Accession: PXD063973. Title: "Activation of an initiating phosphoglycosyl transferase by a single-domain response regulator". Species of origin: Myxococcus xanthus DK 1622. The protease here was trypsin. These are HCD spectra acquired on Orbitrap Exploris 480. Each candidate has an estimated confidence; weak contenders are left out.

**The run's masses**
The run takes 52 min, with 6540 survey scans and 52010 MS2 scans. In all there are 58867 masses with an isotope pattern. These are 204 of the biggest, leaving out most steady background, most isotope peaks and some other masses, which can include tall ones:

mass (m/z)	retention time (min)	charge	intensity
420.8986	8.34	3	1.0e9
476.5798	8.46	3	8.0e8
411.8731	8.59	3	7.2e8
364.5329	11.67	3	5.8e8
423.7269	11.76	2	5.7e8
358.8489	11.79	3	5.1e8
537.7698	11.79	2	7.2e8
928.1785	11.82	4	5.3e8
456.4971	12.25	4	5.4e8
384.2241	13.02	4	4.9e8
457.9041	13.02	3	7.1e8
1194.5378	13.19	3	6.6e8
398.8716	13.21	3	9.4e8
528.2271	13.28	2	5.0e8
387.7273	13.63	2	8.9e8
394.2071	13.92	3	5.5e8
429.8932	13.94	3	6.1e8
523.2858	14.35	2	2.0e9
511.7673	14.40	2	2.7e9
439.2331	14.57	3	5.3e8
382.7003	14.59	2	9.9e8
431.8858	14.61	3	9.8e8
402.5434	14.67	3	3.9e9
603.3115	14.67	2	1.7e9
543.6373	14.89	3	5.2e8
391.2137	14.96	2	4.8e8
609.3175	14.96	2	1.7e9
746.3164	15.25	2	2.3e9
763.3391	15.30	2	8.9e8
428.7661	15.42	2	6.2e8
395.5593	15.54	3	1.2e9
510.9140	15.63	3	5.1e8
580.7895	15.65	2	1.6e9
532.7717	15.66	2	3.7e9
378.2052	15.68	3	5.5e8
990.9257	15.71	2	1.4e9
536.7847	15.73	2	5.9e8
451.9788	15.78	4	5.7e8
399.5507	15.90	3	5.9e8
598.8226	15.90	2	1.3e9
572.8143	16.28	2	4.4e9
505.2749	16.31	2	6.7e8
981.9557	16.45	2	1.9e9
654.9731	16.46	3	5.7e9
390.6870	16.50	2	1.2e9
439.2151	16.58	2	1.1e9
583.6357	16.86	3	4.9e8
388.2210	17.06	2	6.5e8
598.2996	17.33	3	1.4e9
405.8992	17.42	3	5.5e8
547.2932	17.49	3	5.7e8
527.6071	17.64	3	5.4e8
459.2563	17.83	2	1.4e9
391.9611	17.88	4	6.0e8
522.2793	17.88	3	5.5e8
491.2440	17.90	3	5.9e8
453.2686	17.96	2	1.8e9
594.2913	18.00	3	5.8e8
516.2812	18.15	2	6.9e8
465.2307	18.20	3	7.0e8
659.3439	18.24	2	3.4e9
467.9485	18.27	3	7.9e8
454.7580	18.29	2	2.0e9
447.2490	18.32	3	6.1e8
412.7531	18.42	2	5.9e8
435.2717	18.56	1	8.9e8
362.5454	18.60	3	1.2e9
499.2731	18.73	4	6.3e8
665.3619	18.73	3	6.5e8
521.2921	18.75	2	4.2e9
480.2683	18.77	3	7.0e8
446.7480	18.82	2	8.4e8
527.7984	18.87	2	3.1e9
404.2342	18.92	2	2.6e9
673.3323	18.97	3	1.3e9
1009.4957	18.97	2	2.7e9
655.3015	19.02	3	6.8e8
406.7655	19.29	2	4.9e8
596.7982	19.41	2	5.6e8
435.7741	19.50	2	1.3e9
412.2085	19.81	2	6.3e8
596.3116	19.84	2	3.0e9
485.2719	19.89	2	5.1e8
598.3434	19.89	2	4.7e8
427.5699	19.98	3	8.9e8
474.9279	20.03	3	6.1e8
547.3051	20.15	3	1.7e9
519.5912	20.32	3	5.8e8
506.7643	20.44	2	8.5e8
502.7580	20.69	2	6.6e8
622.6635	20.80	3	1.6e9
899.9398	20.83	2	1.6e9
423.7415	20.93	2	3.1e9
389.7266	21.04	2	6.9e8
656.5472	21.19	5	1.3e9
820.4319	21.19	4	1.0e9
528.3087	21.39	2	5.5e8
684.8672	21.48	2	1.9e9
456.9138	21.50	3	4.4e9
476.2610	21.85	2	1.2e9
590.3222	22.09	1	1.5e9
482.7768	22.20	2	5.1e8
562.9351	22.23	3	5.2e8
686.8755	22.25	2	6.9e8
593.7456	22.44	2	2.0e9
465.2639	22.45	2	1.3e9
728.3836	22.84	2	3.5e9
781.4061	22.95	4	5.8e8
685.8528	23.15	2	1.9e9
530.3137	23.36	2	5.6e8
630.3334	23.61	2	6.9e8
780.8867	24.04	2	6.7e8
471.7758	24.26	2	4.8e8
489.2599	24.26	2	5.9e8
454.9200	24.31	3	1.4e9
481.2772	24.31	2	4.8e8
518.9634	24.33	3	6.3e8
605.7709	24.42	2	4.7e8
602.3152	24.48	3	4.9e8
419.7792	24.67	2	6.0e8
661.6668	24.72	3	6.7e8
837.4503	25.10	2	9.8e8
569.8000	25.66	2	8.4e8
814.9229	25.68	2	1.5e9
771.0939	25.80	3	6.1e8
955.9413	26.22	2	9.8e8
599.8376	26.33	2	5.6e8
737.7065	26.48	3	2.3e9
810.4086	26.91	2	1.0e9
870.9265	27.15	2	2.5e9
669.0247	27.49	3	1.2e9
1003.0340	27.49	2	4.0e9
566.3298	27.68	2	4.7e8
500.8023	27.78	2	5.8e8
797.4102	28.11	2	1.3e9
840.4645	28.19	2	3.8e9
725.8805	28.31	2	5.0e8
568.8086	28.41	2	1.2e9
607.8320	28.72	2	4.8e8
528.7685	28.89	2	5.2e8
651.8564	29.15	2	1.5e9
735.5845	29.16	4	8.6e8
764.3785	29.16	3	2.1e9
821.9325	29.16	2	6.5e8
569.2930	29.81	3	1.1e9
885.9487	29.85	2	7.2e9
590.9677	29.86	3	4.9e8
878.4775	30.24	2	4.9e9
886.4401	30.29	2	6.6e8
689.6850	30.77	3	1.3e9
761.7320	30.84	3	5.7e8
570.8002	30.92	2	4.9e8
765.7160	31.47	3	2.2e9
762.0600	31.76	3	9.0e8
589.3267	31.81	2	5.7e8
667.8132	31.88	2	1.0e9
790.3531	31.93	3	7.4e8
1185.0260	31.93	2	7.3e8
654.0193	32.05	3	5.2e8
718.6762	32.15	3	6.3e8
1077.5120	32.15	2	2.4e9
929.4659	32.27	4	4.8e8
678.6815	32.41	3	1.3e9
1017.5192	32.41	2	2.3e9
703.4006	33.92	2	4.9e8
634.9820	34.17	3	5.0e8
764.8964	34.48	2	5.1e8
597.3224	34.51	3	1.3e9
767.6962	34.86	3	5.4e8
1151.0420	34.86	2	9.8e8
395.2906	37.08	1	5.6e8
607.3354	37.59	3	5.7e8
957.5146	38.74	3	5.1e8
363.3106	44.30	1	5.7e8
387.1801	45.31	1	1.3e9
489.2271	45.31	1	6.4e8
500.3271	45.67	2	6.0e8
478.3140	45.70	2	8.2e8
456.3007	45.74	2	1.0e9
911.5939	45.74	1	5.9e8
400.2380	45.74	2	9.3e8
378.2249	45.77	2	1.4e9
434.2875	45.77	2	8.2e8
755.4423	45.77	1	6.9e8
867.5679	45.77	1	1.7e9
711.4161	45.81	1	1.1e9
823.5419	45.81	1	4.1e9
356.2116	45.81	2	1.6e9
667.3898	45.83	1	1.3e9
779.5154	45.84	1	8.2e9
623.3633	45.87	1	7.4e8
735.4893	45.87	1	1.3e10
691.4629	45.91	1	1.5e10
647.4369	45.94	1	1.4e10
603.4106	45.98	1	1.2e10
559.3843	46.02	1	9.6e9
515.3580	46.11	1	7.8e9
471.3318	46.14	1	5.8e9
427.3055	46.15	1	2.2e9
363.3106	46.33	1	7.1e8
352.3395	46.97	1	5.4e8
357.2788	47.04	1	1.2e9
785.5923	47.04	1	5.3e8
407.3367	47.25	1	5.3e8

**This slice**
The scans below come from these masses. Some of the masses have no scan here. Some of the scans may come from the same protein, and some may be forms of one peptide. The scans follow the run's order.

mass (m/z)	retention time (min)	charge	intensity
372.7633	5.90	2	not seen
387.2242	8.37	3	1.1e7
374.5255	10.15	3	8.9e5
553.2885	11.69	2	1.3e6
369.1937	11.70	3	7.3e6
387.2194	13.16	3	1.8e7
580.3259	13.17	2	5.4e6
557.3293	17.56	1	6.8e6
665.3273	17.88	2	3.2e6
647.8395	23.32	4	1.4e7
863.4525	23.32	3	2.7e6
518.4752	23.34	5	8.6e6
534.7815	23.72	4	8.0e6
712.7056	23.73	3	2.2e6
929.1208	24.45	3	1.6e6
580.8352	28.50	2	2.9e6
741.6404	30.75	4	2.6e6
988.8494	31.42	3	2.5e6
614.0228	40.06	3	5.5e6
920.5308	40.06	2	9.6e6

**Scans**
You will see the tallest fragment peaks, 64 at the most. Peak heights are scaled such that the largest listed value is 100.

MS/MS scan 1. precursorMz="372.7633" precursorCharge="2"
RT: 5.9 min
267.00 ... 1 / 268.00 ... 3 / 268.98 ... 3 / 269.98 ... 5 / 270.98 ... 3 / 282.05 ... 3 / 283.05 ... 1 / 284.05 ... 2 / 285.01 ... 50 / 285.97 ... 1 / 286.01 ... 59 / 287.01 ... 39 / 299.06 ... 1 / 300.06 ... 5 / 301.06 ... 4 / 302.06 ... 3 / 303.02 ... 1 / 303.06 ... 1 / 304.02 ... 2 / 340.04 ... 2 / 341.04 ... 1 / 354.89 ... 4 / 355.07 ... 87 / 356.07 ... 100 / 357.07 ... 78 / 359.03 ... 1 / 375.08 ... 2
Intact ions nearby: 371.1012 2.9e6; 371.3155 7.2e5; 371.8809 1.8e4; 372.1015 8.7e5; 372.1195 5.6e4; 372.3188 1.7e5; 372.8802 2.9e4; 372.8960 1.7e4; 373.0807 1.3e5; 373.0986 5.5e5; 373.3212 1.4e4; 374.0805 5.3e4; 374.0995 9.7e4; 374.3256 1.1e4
Leading candidate: no confident match

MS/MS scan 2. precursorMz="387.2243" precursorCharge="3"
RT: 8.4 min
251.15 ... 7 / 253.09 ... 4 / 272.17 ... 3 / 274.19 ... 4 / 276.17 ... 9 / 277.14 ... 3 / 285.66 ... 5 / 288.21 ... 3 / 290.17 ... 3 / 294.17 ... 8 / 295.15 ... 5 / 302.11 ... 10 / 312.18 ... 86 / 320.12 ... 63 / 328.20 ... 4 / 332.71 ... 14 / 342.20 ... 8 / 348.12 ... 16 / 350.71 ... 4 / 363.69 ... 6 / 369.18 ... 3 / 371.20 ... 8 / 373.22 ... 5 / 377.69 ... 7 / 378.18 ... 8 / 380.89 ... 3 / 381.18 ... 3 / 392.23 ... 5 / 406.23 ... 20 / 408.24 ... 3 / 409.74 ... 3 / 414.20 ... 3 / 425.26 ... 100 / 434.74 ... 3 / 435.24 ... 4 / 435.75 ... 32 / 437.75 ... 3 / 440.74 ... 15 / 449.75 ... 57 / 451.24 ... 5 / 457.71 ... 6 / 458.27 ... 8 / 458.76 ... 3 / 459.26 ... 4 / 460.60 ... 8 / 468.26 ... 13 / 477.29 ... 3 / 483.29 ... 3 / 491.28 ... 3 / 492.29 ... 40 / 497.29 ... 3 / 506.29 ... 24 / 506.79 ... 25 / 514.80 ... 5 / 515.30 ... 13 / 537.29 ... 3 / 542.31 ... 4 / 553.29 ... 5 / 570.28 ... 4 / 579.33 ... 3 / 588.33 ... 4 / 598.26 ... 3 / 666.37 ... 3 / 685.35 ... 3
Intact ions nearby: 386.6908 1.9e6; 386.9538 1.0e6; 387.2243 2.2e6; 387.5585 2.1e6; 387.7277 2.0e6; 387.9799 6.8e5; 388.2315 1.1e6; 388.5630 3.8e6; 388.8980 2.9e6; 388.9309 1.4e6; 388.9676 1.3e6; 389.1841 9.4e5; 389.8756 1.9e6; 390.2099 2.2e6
Leading candidate: HDKVVIPHSK (prob. 90%)
Source protein: Small ribosomal subunit protein uS8 (rpsH, Q1D761)
Annotation:
b2	253.09
b5(2+)	290.17
y4	468.26
b5	579.33

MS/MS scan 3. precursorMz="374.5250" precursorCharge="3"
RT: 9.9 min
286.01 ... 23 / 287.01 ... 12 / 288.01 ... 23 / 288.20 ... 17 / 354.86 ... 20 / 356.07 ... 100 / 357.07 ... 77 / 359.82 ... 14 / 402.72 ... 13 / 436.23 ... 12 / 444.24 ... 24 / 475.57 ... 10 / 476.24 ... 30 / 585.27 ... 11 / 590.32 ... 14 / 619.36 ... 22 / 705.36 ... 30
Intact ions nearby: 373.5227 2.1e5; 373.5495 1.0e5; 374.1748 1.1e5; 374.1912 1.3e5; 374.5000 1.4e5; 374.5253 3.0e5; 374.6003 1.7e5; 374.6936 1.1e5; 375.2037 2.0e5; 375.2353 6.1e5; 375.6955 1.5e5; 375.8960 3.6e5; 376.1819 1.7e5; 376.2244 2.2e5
Leading candidate: GIM(ox)VDSEARK (prob. 90%)
Source protein: Small ribosomal subunit protein uS8 (rpsH, Q1D761)
Annotation:
y7(2+)	402.72
y8(2+)	476.24
y5	590.32
y6	705.36

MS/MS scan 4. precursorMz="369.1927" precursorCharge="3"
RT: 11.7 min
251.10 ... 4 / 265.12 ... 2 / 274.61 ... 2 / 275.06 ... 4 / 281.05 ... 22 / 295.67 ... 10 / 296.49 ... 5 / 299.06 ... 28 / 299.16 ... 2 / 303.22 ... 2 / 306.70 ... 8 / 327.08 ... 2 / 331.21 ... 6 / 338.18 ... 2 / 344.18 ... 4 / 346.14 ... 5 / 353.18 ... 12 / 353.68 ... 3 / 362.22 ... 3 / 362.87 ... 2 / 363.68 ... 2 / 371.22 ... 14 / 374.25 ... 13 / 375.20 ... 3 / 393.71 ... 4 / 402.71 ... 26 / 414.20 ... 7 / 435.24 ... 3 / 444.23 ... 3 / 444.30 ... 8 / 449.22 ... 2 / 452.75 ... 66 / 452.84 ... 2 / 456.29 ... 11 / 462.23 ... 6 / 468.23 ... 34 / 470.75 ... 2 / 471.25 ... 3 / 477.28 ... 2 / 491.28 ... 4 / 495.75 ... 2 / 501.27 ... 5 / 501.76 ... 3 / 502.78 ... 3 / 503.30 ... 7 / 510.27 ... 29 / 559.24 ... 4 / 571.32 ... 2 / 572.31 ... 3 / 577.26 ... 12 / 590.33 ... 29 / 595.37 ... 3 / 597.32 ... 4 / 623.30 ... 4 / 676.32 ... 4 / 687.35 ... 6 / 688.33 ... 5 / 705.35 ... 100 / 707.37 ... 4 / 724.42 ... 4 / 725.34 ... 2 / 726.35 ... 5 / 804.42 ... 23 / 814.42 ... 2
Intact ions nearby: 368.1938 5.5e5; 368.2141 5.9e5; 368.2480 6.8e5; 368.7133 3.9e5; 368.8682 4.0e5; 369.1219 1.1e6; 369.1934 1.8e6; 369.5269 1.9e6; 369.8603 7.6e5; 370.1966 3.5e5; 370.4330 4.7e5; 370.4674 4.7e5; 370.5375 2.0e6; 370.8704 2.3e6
Relative to scan 3, this peptide measures about 16.00 Da lighter. Recurring here: that scan's y5, y6 and y7(2+). Shifted by that mass, divided by the ion's charge: scan 3's y8(2+) to 468.23.
Leading candidate: GIMVDSEARK (prob. 99%)
Source protein: Small ribosomal subunit protein uS8 (rpsH, Q1D761)
Annotation:
y5(2+)	295.67
y2	303.22
y6-18(2+)	344.18
internal MVD	346.14
y6(2+)	353.18
y3	374.25
y7-18(2+)	393.71
y7(2+)	402.71
y8(2+)	468.23
y4	503.30
y5-18	572.31
y5	590.33
y6-18	687.35
y6-17	688.33
y6	705.35
y7	804.42

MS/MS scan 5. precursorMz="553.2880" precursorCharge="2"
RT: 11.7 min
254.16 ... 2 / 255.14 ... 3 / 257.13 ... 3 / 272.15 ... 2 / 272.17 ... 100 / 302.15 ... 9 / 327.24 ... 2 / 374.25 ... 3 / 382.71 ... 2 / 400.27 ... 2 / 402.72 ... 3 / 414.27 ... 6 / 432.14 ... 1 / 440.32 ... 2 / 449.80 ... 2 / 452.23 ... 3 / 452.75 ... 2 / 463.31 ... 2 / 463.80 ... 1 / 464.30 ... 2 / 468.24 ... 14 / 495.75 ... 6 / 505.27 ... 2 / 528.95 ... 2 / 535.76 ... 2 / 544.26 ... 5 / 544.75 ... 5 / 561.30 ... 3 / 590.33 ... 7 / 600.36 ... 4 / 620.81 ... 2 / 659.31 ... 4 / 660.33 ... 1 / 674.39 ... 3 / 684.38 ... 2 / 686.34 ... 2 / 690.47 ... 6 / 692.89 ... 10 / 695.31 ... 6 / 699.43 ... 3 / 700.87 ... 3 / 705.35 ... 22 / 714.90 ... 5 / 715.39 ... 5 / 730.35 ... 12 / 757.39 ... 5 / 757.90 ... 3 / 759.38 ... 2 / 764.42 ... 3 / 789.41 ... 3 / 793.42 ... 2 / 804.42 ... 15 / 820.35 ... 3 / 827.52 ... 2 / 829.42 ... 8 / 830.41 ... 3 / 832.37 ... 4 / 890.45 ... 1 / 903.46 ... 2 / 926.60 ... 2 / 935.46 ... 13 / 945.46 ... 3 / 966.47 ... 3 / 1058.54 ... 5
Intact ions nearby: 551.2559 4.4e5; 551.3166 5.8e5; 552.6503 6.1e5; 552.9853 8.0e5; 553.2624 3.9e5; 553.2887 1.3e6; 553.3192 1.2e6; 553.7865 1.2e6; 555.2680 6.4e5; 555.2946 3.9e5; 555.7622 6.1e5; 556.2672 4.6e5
The same neutral mass as scan 4, in a different charge state and at about the same time. Shared peaks include scan 4's y3, y5, y6, y7, y7(2+) and y8(2+).
Leading candidate: GIMVDSEARK (prob. 99%)
Source protein: Small ribosomal subunit protein uS8 (rpsH, Q1D761)
Annotation:
b3	302.15
y3	374.25
y7(2+)	402.72
y8(2+)	468.24
y5	590.33
y6	705.35
y7	804.42
y8	935.46
Another precursor seems to contribute: KVVLLHHVAGSQDPR (3+), giving y2 272.17, b3 327.24, b4 440.32, y6 659.31, b6 690.47, y7 730.35, b7 827.52, y8 829.42, b8 926.60, y9 966.47

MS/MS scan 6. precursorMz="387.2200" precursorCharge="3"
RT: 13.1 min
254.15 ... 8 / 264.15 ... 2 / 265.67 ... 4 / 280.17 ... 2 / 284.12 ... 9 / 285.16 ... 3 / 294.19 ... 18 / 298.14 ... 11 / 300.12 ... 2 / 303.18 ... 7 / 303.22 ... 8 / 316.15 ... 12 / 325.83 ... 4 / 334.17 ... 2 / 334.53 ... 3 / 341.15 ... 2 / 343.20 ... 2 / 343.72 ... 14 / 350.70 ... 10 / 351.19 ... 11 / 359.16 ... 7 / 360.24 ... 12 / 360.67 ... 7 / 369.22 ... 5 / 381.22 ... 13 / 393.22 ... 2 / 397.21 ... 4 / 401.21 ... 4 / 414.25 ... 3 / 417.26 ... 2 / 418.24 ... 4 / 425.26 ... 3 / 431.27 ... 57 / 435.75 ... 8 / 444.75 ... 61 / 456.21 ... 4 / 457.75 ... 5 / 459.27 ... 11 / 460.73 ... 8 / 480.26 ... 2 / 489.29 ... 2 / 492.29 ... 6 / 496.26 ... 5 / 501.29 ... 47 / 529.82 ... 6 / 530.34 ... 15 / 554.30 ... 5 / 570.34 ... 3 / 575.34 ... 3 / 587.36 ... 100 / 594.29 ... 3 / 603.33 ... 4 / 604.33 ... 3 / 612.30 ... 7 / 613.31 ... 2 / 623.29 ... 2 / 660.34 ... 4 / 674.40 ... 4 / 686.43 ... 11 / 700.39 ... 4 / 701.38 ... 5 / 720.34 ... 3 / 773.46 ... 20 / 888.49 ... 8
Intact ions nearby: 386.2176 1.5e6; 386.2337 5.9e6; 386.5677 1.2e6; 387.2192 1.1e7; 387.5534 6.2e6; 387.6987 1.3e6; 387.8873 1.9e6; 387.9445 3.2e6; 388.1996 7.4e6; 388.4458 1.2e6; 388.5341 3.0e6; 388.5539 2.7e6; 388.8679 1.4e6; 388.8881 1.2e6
Leading candidate: GTLDSVGVAGRK (prob. 99%)
Source protein: Small ribosomal subunit protein uS12 (rpsL, Q1D779)
Annotation:
b3-18	254.15
y5(2+)	265.67
y6(2+)	294.19
internal LDS-18	298.14
y2	303.22
internal LDS	316.15
y10(3+)	334.53
y7(2+)	343.72
internal DSVG	359.16
y3	360.24
p-18(3+)	381.22
y4-17	414.25
y4	431.27
y9-18(2+)	435.75
y9(2+)	444.75
b5-18	456.21
y10(2+)	501.29
y5	530.34
y6-17	570.34
y6	587.36
b7-18	612.30
y7	686.43
y8	773.46
y9	888.49

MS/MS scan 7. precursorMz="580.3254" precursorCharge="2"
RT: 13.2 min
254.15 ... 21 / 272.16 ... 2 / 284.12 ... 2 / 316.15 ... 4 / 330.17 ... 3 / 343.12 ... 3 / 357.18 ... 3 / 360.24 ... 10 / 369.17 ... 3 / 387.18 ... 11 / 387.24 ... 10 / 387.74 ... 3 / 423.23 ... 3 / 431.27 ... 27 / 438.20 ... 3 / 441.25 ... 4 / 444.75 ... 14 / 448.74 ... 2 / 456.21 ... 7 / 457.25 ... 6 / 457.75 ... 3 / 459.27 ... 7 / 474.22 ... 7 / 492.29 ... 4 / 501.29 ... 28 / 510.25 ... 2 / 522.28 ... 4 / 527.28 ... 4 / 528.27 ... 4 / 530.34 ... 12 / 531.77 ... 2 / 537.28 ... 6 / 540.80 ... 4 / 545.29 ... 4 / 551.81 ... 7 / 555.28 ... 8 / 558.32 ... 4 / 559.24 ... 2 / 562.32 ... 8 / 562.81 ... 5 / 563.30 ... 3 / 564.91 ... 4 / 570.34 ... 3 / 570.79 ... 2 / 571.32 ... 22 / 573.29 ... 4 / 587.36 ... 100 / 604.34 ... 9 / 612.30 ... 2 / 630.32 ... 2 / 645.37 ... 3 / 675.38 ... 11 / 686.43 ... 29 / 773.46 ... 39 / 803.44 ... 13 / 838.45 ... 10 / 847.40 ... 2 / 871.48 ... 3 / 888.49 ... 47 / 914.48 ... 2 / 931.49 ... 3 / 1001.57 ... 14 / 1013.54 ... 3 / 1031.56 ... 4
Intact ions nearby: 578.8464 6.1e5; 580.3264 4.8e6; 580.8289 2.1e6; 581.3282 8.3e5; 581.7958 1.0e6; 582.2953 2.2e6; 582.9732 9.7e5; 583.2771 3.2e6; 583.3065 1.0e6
The same neutral mass as scan 6, at another charge and at about the same time. Recurring here: scan 6's y4, y5, y6, y7, y8, y9, y9(2+) and y10(2+).
Leading candidate: GTLDSVGVAGRK (prob. 99%)
Source protein: Small ribosomal subunit protein uS12 (rpsL, Q1D779)
Annotation:
b3-18	254.15
b3	272.16
internal LDS	316.15
y3	360.24
b4-18	369.17
y4	431.27
y9(2+)	444.75
b5-18	456.21
b5	474.22
y10-18(2+)	492.29
y10(2+)	501.29
y5	530.34
a6	545.29
y11(2+)	551.81
b6-18	555.28
y6-17	570.34
p-18(2+)	571.32
b6	573.29
y6	587.36
b7-18	612.30
y7	686.43
y8	773.46
y9	888.49
y10	1001.57
b11	1013.54

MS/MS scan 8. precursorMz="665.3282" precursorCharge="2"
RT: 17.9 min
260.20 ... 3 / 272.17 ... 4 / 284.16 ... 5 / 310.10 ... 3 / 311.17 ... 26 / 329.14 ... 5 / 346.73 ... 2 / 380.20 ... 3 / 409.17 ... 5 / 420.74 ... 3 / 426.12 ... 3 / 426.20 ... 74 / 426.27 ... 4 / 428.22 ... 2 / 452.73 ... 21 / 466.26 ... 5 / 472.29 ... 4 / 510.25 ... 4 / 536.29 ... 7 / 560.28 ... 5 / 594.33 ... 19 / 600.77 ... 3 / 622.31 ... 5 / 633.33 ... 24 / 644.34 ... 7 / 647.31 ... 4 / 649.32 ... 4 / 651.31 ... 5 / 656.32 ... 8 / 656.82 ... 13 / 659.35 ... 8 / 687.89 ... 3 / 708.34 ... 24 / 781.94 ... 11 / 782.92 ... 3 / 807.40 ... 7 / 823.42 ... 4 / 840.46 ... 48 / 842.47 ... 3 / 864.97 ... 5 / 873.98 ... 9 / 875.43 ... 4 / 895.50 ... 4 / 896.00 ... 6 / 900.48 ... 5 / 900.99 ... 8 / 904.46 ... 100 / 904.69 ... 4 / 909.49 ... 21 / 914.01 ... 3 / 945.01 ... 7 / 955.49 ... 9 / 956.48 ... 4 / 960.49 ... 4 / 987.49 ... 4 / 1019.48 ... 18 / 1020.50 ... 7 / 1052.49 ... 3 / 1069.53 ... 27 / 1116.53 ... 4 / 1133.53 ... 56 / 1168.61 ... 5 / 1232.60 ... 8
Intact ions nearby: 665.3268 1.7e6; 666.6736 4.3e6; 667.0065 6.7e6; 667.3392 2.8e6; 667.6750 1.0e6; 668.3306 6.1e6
Leading candidate: PVNDPVGDM(ox)LTR (prob. 99%)
Source protein: Small ribosomal subunit protein uS8 (rpsH, Q1D761)
Annotation:
b3	311.17
internal VND	329.14
b4-17	409.17
b4	426.20
y8(2+)	452.73
y4-64	472.29
y9(2+)	510.25
y4	536.29
a6	594.33
b6	622.31
p-64(2+)	633.33
y6-64	644.34
y5	651.31
p-18(2+)	656.32
y6	708.34
y7	807.40
y8-64	840.46
y8	904.46
y9-64	955.49
y9	1019.48
y10-64	1069.53
y10	1133.53
y11	1232.60

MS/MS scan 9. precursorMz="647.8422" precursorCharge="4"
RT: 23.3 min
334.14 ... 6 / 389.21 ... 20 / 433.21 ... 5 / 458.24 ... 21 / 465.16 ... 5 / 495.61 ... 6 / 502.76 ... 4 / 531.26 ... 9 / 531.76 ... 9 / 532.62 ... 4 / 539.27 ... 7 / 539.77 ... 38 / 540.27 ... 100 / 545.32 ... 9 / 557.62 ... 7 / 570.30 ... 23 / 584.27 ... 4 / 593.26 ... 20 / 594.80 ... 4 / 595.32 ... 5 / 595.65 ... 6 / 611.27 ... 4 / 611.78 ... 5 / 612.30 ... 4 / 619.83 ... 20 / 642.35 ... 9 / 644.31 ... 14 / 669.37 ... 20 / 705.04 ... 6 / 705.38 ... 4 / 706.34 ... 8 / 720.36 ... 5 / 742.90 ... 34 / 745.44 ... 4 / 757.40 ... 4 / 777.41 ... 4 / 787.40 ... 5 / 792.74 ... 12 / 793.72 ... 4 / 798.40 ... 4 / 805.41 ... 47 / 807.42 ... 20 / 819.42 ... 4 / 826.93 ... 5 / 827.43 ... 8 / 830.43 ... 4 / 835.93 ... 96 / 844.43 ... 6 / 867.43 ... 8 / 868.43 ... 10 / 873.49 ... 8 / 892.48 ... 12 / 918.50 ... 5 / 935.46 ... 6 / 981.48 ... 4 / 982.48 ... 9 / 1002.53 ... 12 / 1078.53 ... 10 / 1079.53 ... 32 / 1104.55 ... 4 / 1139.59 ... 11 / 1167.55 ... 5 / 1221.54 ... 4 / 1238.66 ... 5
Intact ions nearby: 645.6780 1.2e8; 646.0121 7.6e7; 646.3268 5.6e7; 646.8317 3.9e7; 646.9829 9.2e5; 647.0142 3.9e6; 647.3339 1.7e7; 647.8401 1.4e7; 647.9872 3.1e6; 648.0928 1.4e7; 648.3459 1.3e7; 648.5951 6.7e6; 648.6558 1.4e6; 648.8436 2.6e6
Leading candidate: VLKDEGYIGEFVVHEQTVQNKR (prob. 99%)
Source protein: Small ribosomal subunit protein uS8 (rpsH, Q1D761)
Annotation:
internal GEF	334.14
internal GEFV	433.21
internal DEGY	465.16
y12(3+)	495.61
y4	545.32
y14(3+)	557.62
y9(2+)	570.30
y20(4+)	594.80
y15(3+)	595.32
y15(3+) isotope	595.65
y10(2+)	619.83
b6	642.35
y11(2+)	669.37
y12(2+)	742.90
y6	745.44
a7	777.41
b7-18	787.40
y20(3+)	792.74
b7	805.41
y13(2+)	807.42
y14-18(2+)	826.93
y14-17(2+)	827.43
y21(3+)	830.43
y14(2+)	835.93
y7	873.49
y15(2+)	892.48
b8	918.50
y8	1002.53
b10	1104.55
y9	1139.59
y10	1238.66
Another precursor seems to contribute: VVVNHEEQYSIWPADR (3+), giving y4 458.24, y6 757.40, y7 844.43, b8 935.46

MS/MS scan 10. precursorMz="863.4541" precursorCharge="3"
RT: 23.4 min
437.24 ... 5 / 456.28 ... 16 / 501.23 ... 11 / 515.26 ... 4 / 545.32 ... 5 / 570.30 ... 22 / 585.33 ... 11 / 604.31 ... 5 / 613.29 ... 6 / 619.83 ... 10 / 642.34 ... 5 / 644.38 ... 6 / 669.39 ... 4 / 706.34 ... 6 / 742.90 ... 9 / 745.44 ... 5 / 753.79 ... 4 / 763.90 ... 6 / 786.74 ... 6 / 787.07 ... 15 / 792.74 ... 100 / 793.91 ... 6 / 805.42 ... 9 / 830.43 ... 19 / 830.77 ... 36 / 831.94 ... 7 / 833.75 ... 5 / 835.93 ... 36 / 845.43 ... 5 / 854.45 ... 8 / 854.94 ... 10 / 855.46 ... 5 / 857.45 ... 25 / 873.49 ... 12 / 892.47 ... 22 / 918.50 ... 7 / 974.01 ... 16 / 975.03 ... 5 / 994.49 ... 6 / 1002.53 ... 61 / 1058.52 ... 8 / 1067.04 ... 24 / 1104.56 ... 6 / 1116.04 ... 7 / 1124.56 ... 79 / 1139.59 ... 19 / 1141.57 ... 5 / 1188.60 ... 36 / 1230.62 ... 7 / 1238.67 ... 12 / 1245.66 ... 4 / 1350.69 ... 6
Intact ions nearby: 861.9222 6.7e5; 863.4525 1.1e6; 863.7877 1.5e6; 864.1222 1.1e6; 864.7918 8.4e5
The same neutral mass as scan 9, at another charge and at about the same time. Shared peaks include that scan's y9(2+), y10, y10(2+), y12(2+), y14(2+), y15(2+), y20(3+) and y21(3+).
Leading candidate: VLKDEGYIGEFVVHEQTVQNKR (prob. 99%)
Source protein: Small ribosomal subunit protein uS8 (rpsH, Q1D761)
Annotation:
y7(2+)	437.24
b4	456.28
y4	545.32
y9(2+)	570.30
b5	585.33
y10(2+)	619.83
b6	642.34
y5	644.38
y12(2+)	742.90
y6	745.44
y20(3+)	792.74
b14(2+)	793.91
b7	805.42
y21(3+)	830.43
y21(3+) isotope	830.77
y14(2+)	835.93
y7-18	855.46
p-18(3+)	857.45
y7	873.49
y15(2+)	892.47
b8	918.50
y16(2+)	974.01
y8	1002.53
y18-17(2+)	1058.52
y18(2+)	1067.04
b10	1104.56
y19-17(2+)	1116.04
y19(2+)	1124.56
y9	1139.59
y20(2+)	1188.60
y10	1238.67
b12	1350.69

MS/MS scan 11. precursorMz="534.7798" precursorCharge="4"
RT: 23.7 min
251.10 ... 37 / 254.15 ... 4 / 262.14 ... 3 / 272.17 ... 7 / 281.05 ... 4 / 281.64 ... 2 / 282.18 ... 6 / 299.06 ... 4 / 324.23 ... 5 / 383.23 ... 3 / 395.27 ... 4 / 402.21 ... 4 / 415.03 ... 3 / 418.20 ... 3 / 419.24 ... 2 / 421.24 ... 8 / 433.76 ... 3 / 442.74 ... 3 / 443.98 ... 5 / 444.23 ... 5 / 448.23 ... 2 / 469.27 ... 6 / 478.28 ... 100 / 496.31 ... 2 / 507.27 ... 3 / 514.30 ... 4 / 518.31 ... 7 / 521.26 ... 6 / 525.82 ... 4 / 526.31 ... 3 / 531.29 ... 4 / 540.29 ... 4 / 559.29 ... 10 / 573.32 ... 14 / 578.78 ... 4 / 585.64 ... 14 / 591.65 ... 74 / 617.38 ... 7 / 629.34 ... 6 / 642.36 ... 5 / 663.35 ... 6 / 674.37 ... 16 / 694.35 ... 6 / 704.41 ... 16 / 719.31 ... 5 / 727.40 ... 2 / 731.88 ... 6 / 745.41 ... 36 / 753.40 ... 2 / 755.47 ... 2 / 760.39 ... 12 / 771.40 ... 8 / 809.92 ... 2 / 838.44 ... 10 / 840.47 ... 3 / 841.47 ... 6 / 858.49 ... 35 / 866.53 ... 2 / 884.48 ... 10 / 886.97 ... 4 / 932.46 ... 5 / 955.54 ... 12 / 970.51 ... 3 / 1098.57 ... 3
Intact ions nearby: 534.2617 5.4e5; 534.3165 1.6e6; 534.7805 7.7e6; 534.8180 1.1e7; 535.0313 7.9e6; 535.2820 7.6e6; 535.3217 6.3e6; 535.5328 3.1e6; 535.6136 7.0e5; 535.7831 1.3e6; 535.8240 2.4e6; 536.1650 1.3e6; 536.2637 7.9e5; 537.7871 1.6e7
Leading candidate: SYIPGVGHNLQEHSVVMIR (prob. 99%)
Source protein: Small ribosomal subunit protein uS12 (rpsL, Q1D779)
Annotation:
b2	251.10
internal PGV	254.15
y3-17	402.21
y3	419.24
y7(2+)	421.24
y16(4+)	443.98
y16(4+) isotope	444.23
internal PGVGH	448.23
y13(3+)	507.27
y4	518.31
y14(3+)	540.29
y15(3+)	559.29
y16(3+)	591.65
y5	617.38
y17(3+)	629.34
y11(2+)	663.35
y6	704.41
y12(2+)	731.88
y13(2+)	760.39
y14(2+)	809.92
y15(2+)	838.44
y7	841.47
y16(2+)	886.97
y8	970.51
y9	1098.57

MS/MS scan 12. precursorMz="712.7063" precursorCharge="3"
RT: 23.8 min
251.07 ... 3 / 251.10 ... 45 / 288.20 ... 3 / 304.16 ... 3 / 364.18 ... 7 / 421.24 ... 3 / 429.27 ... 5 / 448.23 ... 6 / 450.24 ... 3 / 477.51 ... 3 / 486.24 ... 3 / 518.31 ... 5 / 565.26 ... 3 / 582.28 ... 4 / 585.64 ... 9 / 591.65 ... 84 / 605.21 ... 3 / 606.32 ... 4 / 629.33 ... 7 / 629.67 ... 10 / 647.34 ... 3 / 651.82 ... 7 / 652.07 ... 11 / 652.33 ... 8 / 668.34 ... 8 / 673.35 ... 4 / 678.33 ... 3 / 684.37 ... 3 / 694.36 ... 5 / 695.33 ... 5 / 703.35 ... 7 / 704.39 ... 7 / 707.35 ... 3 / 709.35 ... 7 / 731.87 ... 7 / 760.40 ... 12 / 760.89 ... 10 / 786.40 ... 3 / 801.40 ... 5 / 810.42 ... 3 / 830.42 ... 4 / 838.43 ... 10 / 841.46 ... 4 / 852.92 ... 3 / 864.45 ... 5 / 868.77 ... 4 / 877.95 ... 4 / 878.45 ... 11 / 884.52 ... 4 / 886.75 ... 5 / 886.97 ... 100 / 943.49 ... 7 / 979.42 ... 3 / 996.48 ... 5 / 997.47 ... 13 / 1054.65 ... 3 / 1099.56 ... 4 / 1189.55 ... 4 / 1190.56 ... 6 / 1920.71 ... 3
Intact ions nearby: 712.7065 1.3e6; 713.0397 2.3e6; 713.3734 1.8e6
The same neutral mass as scan 11, at another charge and at about the same time. The peaks in common include scan 11's y7, y7(2+), y12(2+), y13(2+), y15(2+), y16(2+), y16(3+) and y17(3+).
Leading candidate: SYIPGVGHNLQEHSVVMIR (prob. 99%)
Source protein: Small ribosomal subunit protein uS12 (rpsL, Q1D779)
Annotation:
b2	251.10
y2	288.20
b3	364.18
y7(2+)	421.24
internal PGVGH	448.23
y4	518.31
y16(3+)	591.65
y10(2+)	606.32
y17(3+)	629.33
y17(3+) isotope	629.67
y6	704.39
y12(2+)	731.87
y13(2+)	760.40
b15-17(2+)	801.40
y15(2+)	838.43
y7	841.46
y16-18(2+)	877.95
y16-17(2+)	878.45
y16(2+)	886.97
y17(2+)	943.49

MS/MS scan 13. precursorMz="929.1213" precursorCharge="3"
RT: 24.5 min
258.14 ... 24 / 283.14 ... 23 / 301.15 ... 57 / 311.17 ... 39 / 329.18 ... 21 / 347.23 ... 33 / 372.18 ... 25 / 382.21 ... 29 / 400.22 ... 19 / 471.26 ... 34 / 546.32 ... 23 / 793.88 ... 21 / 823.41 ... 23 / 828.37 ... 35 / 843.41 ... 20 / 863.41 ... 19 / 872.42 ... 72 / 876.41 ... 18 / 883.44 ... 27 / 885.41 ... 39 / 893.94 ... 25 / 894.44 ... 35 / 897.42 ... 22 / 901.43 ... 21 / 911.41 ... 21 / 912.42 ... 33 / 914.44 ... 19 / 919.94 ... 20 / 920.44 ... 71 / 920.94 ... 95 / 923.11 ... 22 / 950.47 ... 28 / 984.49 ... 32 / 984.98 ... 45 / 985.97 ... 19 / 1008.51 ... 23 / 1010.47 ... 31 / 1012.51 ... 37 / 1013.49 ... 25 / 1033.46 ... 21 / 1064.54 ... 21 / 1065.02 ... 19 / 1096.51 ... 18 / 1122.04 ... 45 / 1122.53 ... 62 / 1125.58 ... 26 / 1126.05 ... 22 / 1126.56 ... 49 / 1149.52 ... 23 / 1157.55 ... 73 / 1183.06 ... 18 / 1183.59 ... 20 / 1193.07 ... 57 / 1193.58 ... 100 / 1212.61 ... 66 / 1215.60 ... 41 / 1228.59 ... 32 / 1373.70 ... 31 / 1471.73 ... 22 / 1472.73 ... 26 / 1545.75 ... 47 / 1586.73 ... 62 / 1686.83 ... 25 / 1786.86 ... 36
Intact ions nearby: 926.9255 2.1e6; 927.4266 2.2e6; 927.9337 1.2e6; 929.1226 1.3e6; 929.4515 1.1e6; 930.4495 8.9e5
Leading candidate: VASAAAADNNITVDC(cam)VSLEEAHSQLAK via the M+1 peak (prob. 90%)
Annotation:
b3	258.14
internal ASAA	301.15
b4-18	311.17
b4	329.18
b5-18	382.21
b5	400.22
b6	471.26
y5	546.32
y14(2+)	793.88
y15(2+)	843.41
b10	885.41
y16(2+)	893.94
y16(2+) isotope	894.44
p-17(3+)	923.11
y17(2+)	950.47
y9	1012.51
y19(2+)	1064.54
y20(2+)	1122.04
y10	1125.58
y21(2+)	1157.55
y22(2+)	1193.07
y22(2+) isotope	1193.58
y11	1212.61
y23(2+)	1228.59
y13	1471.73
y13 isotope	1472.73
y14	1586.73
y16	1786.86

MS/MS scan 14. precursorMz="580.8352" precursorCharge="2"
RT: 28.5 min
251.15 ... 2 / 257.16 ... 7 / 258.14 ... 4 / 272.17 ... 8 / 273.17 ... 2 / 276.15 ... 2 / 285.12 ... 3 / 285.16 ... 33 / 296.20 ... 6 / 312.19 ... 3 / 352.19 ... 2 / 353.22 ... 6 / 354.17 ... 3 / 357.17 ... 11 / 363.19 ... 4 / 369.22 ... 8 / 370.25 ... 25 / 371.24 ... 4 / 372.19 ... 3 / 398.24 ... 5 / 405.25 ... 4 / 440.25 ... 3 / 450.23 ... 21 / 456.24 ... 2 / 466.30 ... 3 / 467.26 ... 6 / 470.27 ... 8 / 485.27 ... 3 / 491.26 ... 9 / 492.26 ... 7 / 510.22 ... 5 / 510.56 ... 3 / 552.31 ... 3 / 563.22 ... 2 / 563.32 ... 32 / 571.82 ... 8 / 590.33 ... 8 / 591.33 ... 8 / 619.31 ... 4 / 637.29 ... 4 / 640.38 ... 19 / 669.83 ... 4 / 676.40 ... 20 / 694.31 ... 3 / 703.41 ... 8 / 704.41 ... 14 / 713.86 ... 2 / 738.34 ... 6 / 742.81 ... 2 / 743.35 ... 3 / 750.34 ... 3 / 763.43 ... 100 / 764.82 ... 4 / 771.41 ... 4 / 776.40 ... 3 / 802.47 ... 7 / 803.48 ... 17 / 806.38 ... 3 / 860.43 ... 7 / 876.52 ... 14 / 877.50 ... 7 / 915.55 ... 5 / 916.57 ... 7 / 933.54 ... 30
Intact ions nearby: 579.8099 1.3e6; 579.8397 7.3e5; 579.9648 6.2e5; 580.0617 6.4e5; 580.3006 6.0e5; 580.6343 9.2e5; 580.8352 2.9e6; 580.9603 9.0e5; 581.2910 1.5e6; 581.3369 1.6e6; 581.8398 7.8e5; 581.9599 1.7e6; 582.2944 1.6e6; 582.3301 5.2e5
Leading candidate: GGLGISILSTSR (prob. 99%)
Source protein: Small ribosomal subunit protein uS8 (rpsH, Q1D761)
Annotation:
a4	257.16
internal GIS	258.14
b4	285.16
a5	370.25
b5	398.24
y4	450.23
b6-18	467.26
b6	485.27
y5	563.32
y6	676.40
y7	763.43
y8	876.52
y9	933.54

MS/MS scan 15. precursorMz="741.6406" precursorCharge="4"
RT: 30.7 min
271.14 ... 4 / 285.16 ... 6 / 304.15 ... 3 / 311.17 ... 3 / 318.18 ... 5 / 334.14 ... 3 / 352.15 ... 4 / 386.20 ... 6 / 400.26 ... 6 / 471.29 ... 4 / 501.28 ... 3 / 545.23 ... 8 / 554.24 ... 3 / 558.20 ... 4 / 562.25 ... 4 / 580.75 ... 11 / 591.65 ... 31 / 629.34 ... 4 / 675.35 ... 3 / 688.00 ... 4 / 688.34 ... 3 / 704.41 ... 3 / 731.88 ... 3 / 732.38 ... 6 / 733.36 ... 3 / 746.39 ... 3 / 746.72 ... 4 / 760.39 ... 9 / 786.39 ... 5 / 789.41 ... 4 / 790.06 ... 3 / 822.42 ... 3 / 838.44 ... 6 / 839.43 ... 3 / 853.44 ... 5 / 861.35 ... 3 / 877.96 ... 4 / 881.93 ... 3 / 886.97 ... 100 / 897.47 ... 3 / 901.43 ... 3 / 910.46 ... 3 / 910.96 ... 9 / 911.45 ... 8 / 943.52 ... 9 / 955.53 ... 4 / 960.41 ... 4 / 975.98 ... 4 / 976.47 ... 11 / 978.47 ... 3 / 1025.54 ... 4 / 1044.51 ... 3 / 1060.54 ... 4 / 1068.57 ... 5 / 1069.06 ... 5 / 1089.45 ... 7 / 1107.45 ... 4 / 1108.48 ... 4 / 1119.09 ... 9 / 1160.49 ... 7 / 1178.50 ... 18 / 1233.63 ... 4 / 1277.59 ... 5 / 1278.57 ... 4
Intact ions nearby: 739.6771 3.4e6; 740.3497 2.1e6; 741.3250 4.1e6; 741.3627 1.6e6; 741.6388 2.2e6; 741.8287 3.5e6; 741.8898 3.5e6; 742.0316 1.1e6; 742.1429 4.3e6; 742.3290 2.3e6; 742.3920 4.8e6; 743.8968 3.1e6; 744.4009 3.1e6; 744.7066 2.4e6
Relative to scan 12, this peptide measures about 827.44 Da heavier. The peaks in common include that scan's y12(2+), y13(2+), y15(2+), y16(2+), y16(3+) and y17(3+).
Leading candidate: LTNGIEVTSYIPGVGHNLQEHSVVMIR (prob. 90%)
Source protein: Small ribosomal subunit protein uS12 (rpsL, Q1D779)
Annotation:
internal NGI	285.16
b3-18	311.17
internal TSY-18	334.14
internal TSY	352.15
b4	386.20
y16(3+)	591.65
y17(3+)	629.34
y6	704.41
y12(2+)	731.88
y20(3+)	746.39
y20(3+) isotope	746.72
y13(2+)	760.39
y22(3+)	822.42
y15(2+)	838.44
y16-18(2+)	877.96
y16(2+)	886.97
b9-18	897.47
y17(2+)	943.52
b10-18	1060.54
y19(2+)	1068.57
y20(2+)	1119.09

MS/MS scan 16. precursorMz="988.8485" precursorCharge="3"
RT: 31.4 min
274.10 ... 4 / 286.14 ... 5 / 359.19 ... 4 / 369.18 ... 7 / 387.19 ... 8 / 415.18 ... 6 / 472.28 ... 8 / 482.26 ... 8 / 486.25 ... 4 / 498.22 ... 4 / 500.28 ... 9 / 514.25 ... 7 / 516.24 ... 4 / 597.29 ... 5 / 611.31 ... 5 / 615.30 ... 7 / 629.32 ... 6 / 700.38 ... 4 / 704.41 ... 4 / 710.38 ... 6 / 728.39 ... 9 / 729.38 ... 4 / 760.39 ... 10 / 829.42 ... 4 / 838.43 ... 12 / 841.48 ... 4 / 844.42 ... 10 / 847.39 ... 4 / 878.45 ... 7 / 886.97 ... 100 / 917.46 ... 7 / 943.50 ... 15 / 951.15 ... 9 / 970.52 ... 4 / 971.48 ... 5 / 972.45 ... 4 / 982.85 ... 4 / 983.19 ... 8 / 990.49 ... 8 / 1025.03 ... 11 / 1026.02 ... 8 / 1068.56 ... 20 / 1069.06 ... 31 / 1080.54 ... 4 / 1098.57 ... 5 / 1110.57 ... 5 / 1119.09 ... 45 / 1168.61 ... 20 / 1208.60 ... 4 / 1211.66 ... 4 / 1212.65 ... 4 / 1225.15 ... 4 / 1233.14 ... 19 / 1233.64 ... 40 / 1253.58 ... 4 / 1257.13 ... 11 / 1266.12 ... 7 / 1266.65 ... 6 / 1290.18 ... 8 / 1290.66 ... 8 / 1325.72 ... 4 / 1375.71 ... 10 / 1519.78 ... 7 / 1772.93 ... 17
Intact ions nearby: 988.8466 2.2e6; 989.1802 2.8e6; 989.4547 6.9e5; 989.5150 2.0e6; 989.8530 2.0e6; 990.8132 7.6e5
Against scan 15, this peptide measures about 0.99 Da heavier. The peaks in common include scan 15's y6, y13(2+), y15(2+), y16(2+), y17(2+), y19(2+) and y20(2+). Shifted by that mass: scan 15's b4 to 387.19.
Leading candidate: LTN(deam)GIEVTSYIPGVGHNLQEHSVVMIR (prob. 95%)
Source protein: Small ribosomal subunit protein uS12 (rpsL, Q1D779)
Annotation:
internal TN(deam)G	274.10
internal N(deam)GI	286.14
a4	359.19
b4-18	369.18
b4	387.19
internal N(deam)GIE	415.18
a5	472.28
b5-18	482.26
b5	500.28
b6-18	611.31
b6	629.32
a7	700.38
y6	704.41
b7-18	710.38
b7	728.39
y13(2+)	760.39
b8	829.42
y15(2+)	838.43
y7	841.48
y16-17(2+)	878.45
y16(2+)	886.97
y17(2+)	943.50
y26(3+)	951.15
y8	970.52
p-18(3+)	982.85
p-17(3+)	983.19
y18(2+)	1025.03
y19(2+)	1068.56
y19(2+) isotope	1069.06
y9	1098.57
y20-17(2+)	1110.57
y20(2+)	1119.09
y21(2+)	1168.61
y10	1211.66
y22(2+)	1233.14
y22(2+) isotope	1233.64
y11	1325.72
y25(2+)	1375.71
y13	1519.78
y16	1772.93

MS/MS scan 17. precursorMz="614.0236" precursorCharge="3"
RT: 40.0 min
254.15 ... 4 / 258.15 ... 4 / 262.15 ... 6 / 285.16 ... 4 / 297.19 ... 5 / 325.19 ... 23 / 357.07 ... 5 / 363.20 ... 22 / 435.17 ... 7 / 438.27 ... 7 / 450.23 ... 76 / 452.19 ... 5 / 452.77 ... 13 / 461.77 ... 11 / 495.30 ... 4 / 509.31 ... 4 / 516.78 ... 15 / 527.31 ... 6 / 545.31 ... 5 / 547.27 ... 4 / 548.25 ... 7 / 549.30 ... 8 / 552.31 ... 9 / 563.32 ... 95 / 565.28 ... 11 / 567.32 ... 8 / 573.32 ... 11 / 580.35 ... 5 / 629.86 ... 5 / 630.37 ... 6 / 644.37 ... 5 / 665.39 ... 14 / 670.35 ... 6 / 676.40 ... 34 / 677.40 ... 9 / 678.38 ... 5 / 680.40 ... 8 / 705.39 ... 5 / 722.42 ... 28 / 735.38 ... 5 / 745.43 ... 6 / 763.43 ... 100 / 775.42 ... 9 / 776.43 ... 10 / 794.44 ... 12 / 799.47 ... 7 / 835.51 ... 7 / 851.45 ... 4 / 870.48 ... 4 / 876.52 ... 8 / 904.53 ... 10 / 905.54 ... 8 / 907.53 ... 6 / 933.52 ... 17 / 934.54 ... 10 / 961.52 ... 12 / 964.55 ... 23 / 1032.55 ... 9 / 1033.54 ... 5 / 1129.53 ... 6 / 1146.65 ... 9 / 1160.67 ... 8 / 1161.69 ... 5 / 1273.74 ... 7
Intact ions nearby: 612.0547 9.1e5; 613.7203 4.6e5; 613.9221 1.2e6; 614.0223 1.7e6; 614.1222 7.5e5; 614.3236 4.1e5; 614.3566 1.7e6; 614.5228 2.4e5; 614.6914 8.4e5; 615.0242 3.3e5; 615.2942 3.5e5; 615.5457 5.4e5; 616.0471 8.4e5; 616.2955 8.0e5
Against scan 14, this peptide measures about 679.39 Da heavier. The peaks in common include scan 14's y4, y5, y6, y7 and y8. Moved by the same mass: that scan's b4 to 964.55 (b10 here).
Leading candidate: EIPQVLGGLGISILSTSR (prob. 99%)
Source protein: Small ribosomal subunit protein uS8 (rpsH, Q1D761)
Annotation:
internal GIS	258.15
y2	262.15
internal GGLG	285.16
internal PQV	325.19
y3	363.20
internal IPQV	438.27
y4	450.23
y5-18	545.31
b5-18	549.30
internal PQVLGG	552.31
y5	563.32
b5	567.32
y6	676.40
b6	680.40
y7-18	745.43
y7	763.43
b8-18	776.43
b8	794.44
y16(2+)	799.47
y8	876.52
b9	907.53
b10	964.55
b12-18	1146.65
y12	1160.67
y13	1273.74

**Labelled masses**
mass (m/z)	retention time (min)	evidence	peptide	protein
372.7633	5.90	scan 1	unlabelled	-
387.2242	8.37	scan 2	HDKVVIPHSK	rpsH
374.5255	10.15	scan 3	GIM(ox)VDSEARK	rpsH
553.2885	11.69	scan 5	GIMVDSEARK	rpsH
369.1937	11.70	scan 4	GIMVDSEARK	rpsH
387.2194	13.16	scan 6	GTLDSVGVAGRK	rpsL
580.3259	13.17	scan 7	GTLDSVGVAGRK	rpsL
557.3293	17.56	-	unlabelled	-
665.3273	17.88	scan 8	PVNDPVGDM(ox)LTR	rpsH
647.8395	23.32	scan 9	VLKDEGYIGEFVVHEQTVQNKR	rpsH
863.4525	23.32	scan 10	VLKDEGYIGEFVVHEQTVQNKR	rpsH
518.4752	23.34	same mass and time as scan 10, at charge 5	VLKDEGYIGEFVVHEQTVQNKR	rpsH
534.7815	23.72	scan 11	SYIPGVGHNLQEHSVVMIR	rpsL
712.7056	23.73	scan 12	SYIPGVGHNLQEHSVVMIR	rpsL
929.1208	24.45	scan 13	VASAAAADNNITVDC(cam)VSLEEAHSQLAK via the M+1 peak	-
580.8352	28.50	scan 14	GGLGISILSTSR	rpsH
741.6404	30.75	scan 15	LTNGIEVTSYIPGVGHNLQEHSVVMIR	rpsL
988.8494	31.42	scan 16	LTN(deam)GIEVTSYIPGVGHNLQEHSVVMIR	rpsL
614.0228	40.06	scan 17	EIPQVLGGLGISILSTSR	rpsH
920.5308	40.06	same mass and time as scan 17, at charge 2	EIPQVLGGLGISILSTSR	rpsH

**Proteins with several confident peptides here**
- Scans 2, 3, 4, 5, 8, 9, 10, 14 and 17: 6 peptides of Small ribosomal subunit protein uS8 (rpsH, Q1D761). These scans cover residues 2-13, 22-31, 39-60 and 99-126 of its 138 residues.
- Scans 6, 7, 11, 12, 15 and 16: 3 peptides of Small ribosomal subunit protein uS12 (rpsL, Q1D779). These scans cover residues 57-83 and 100-111 of its 123 residues.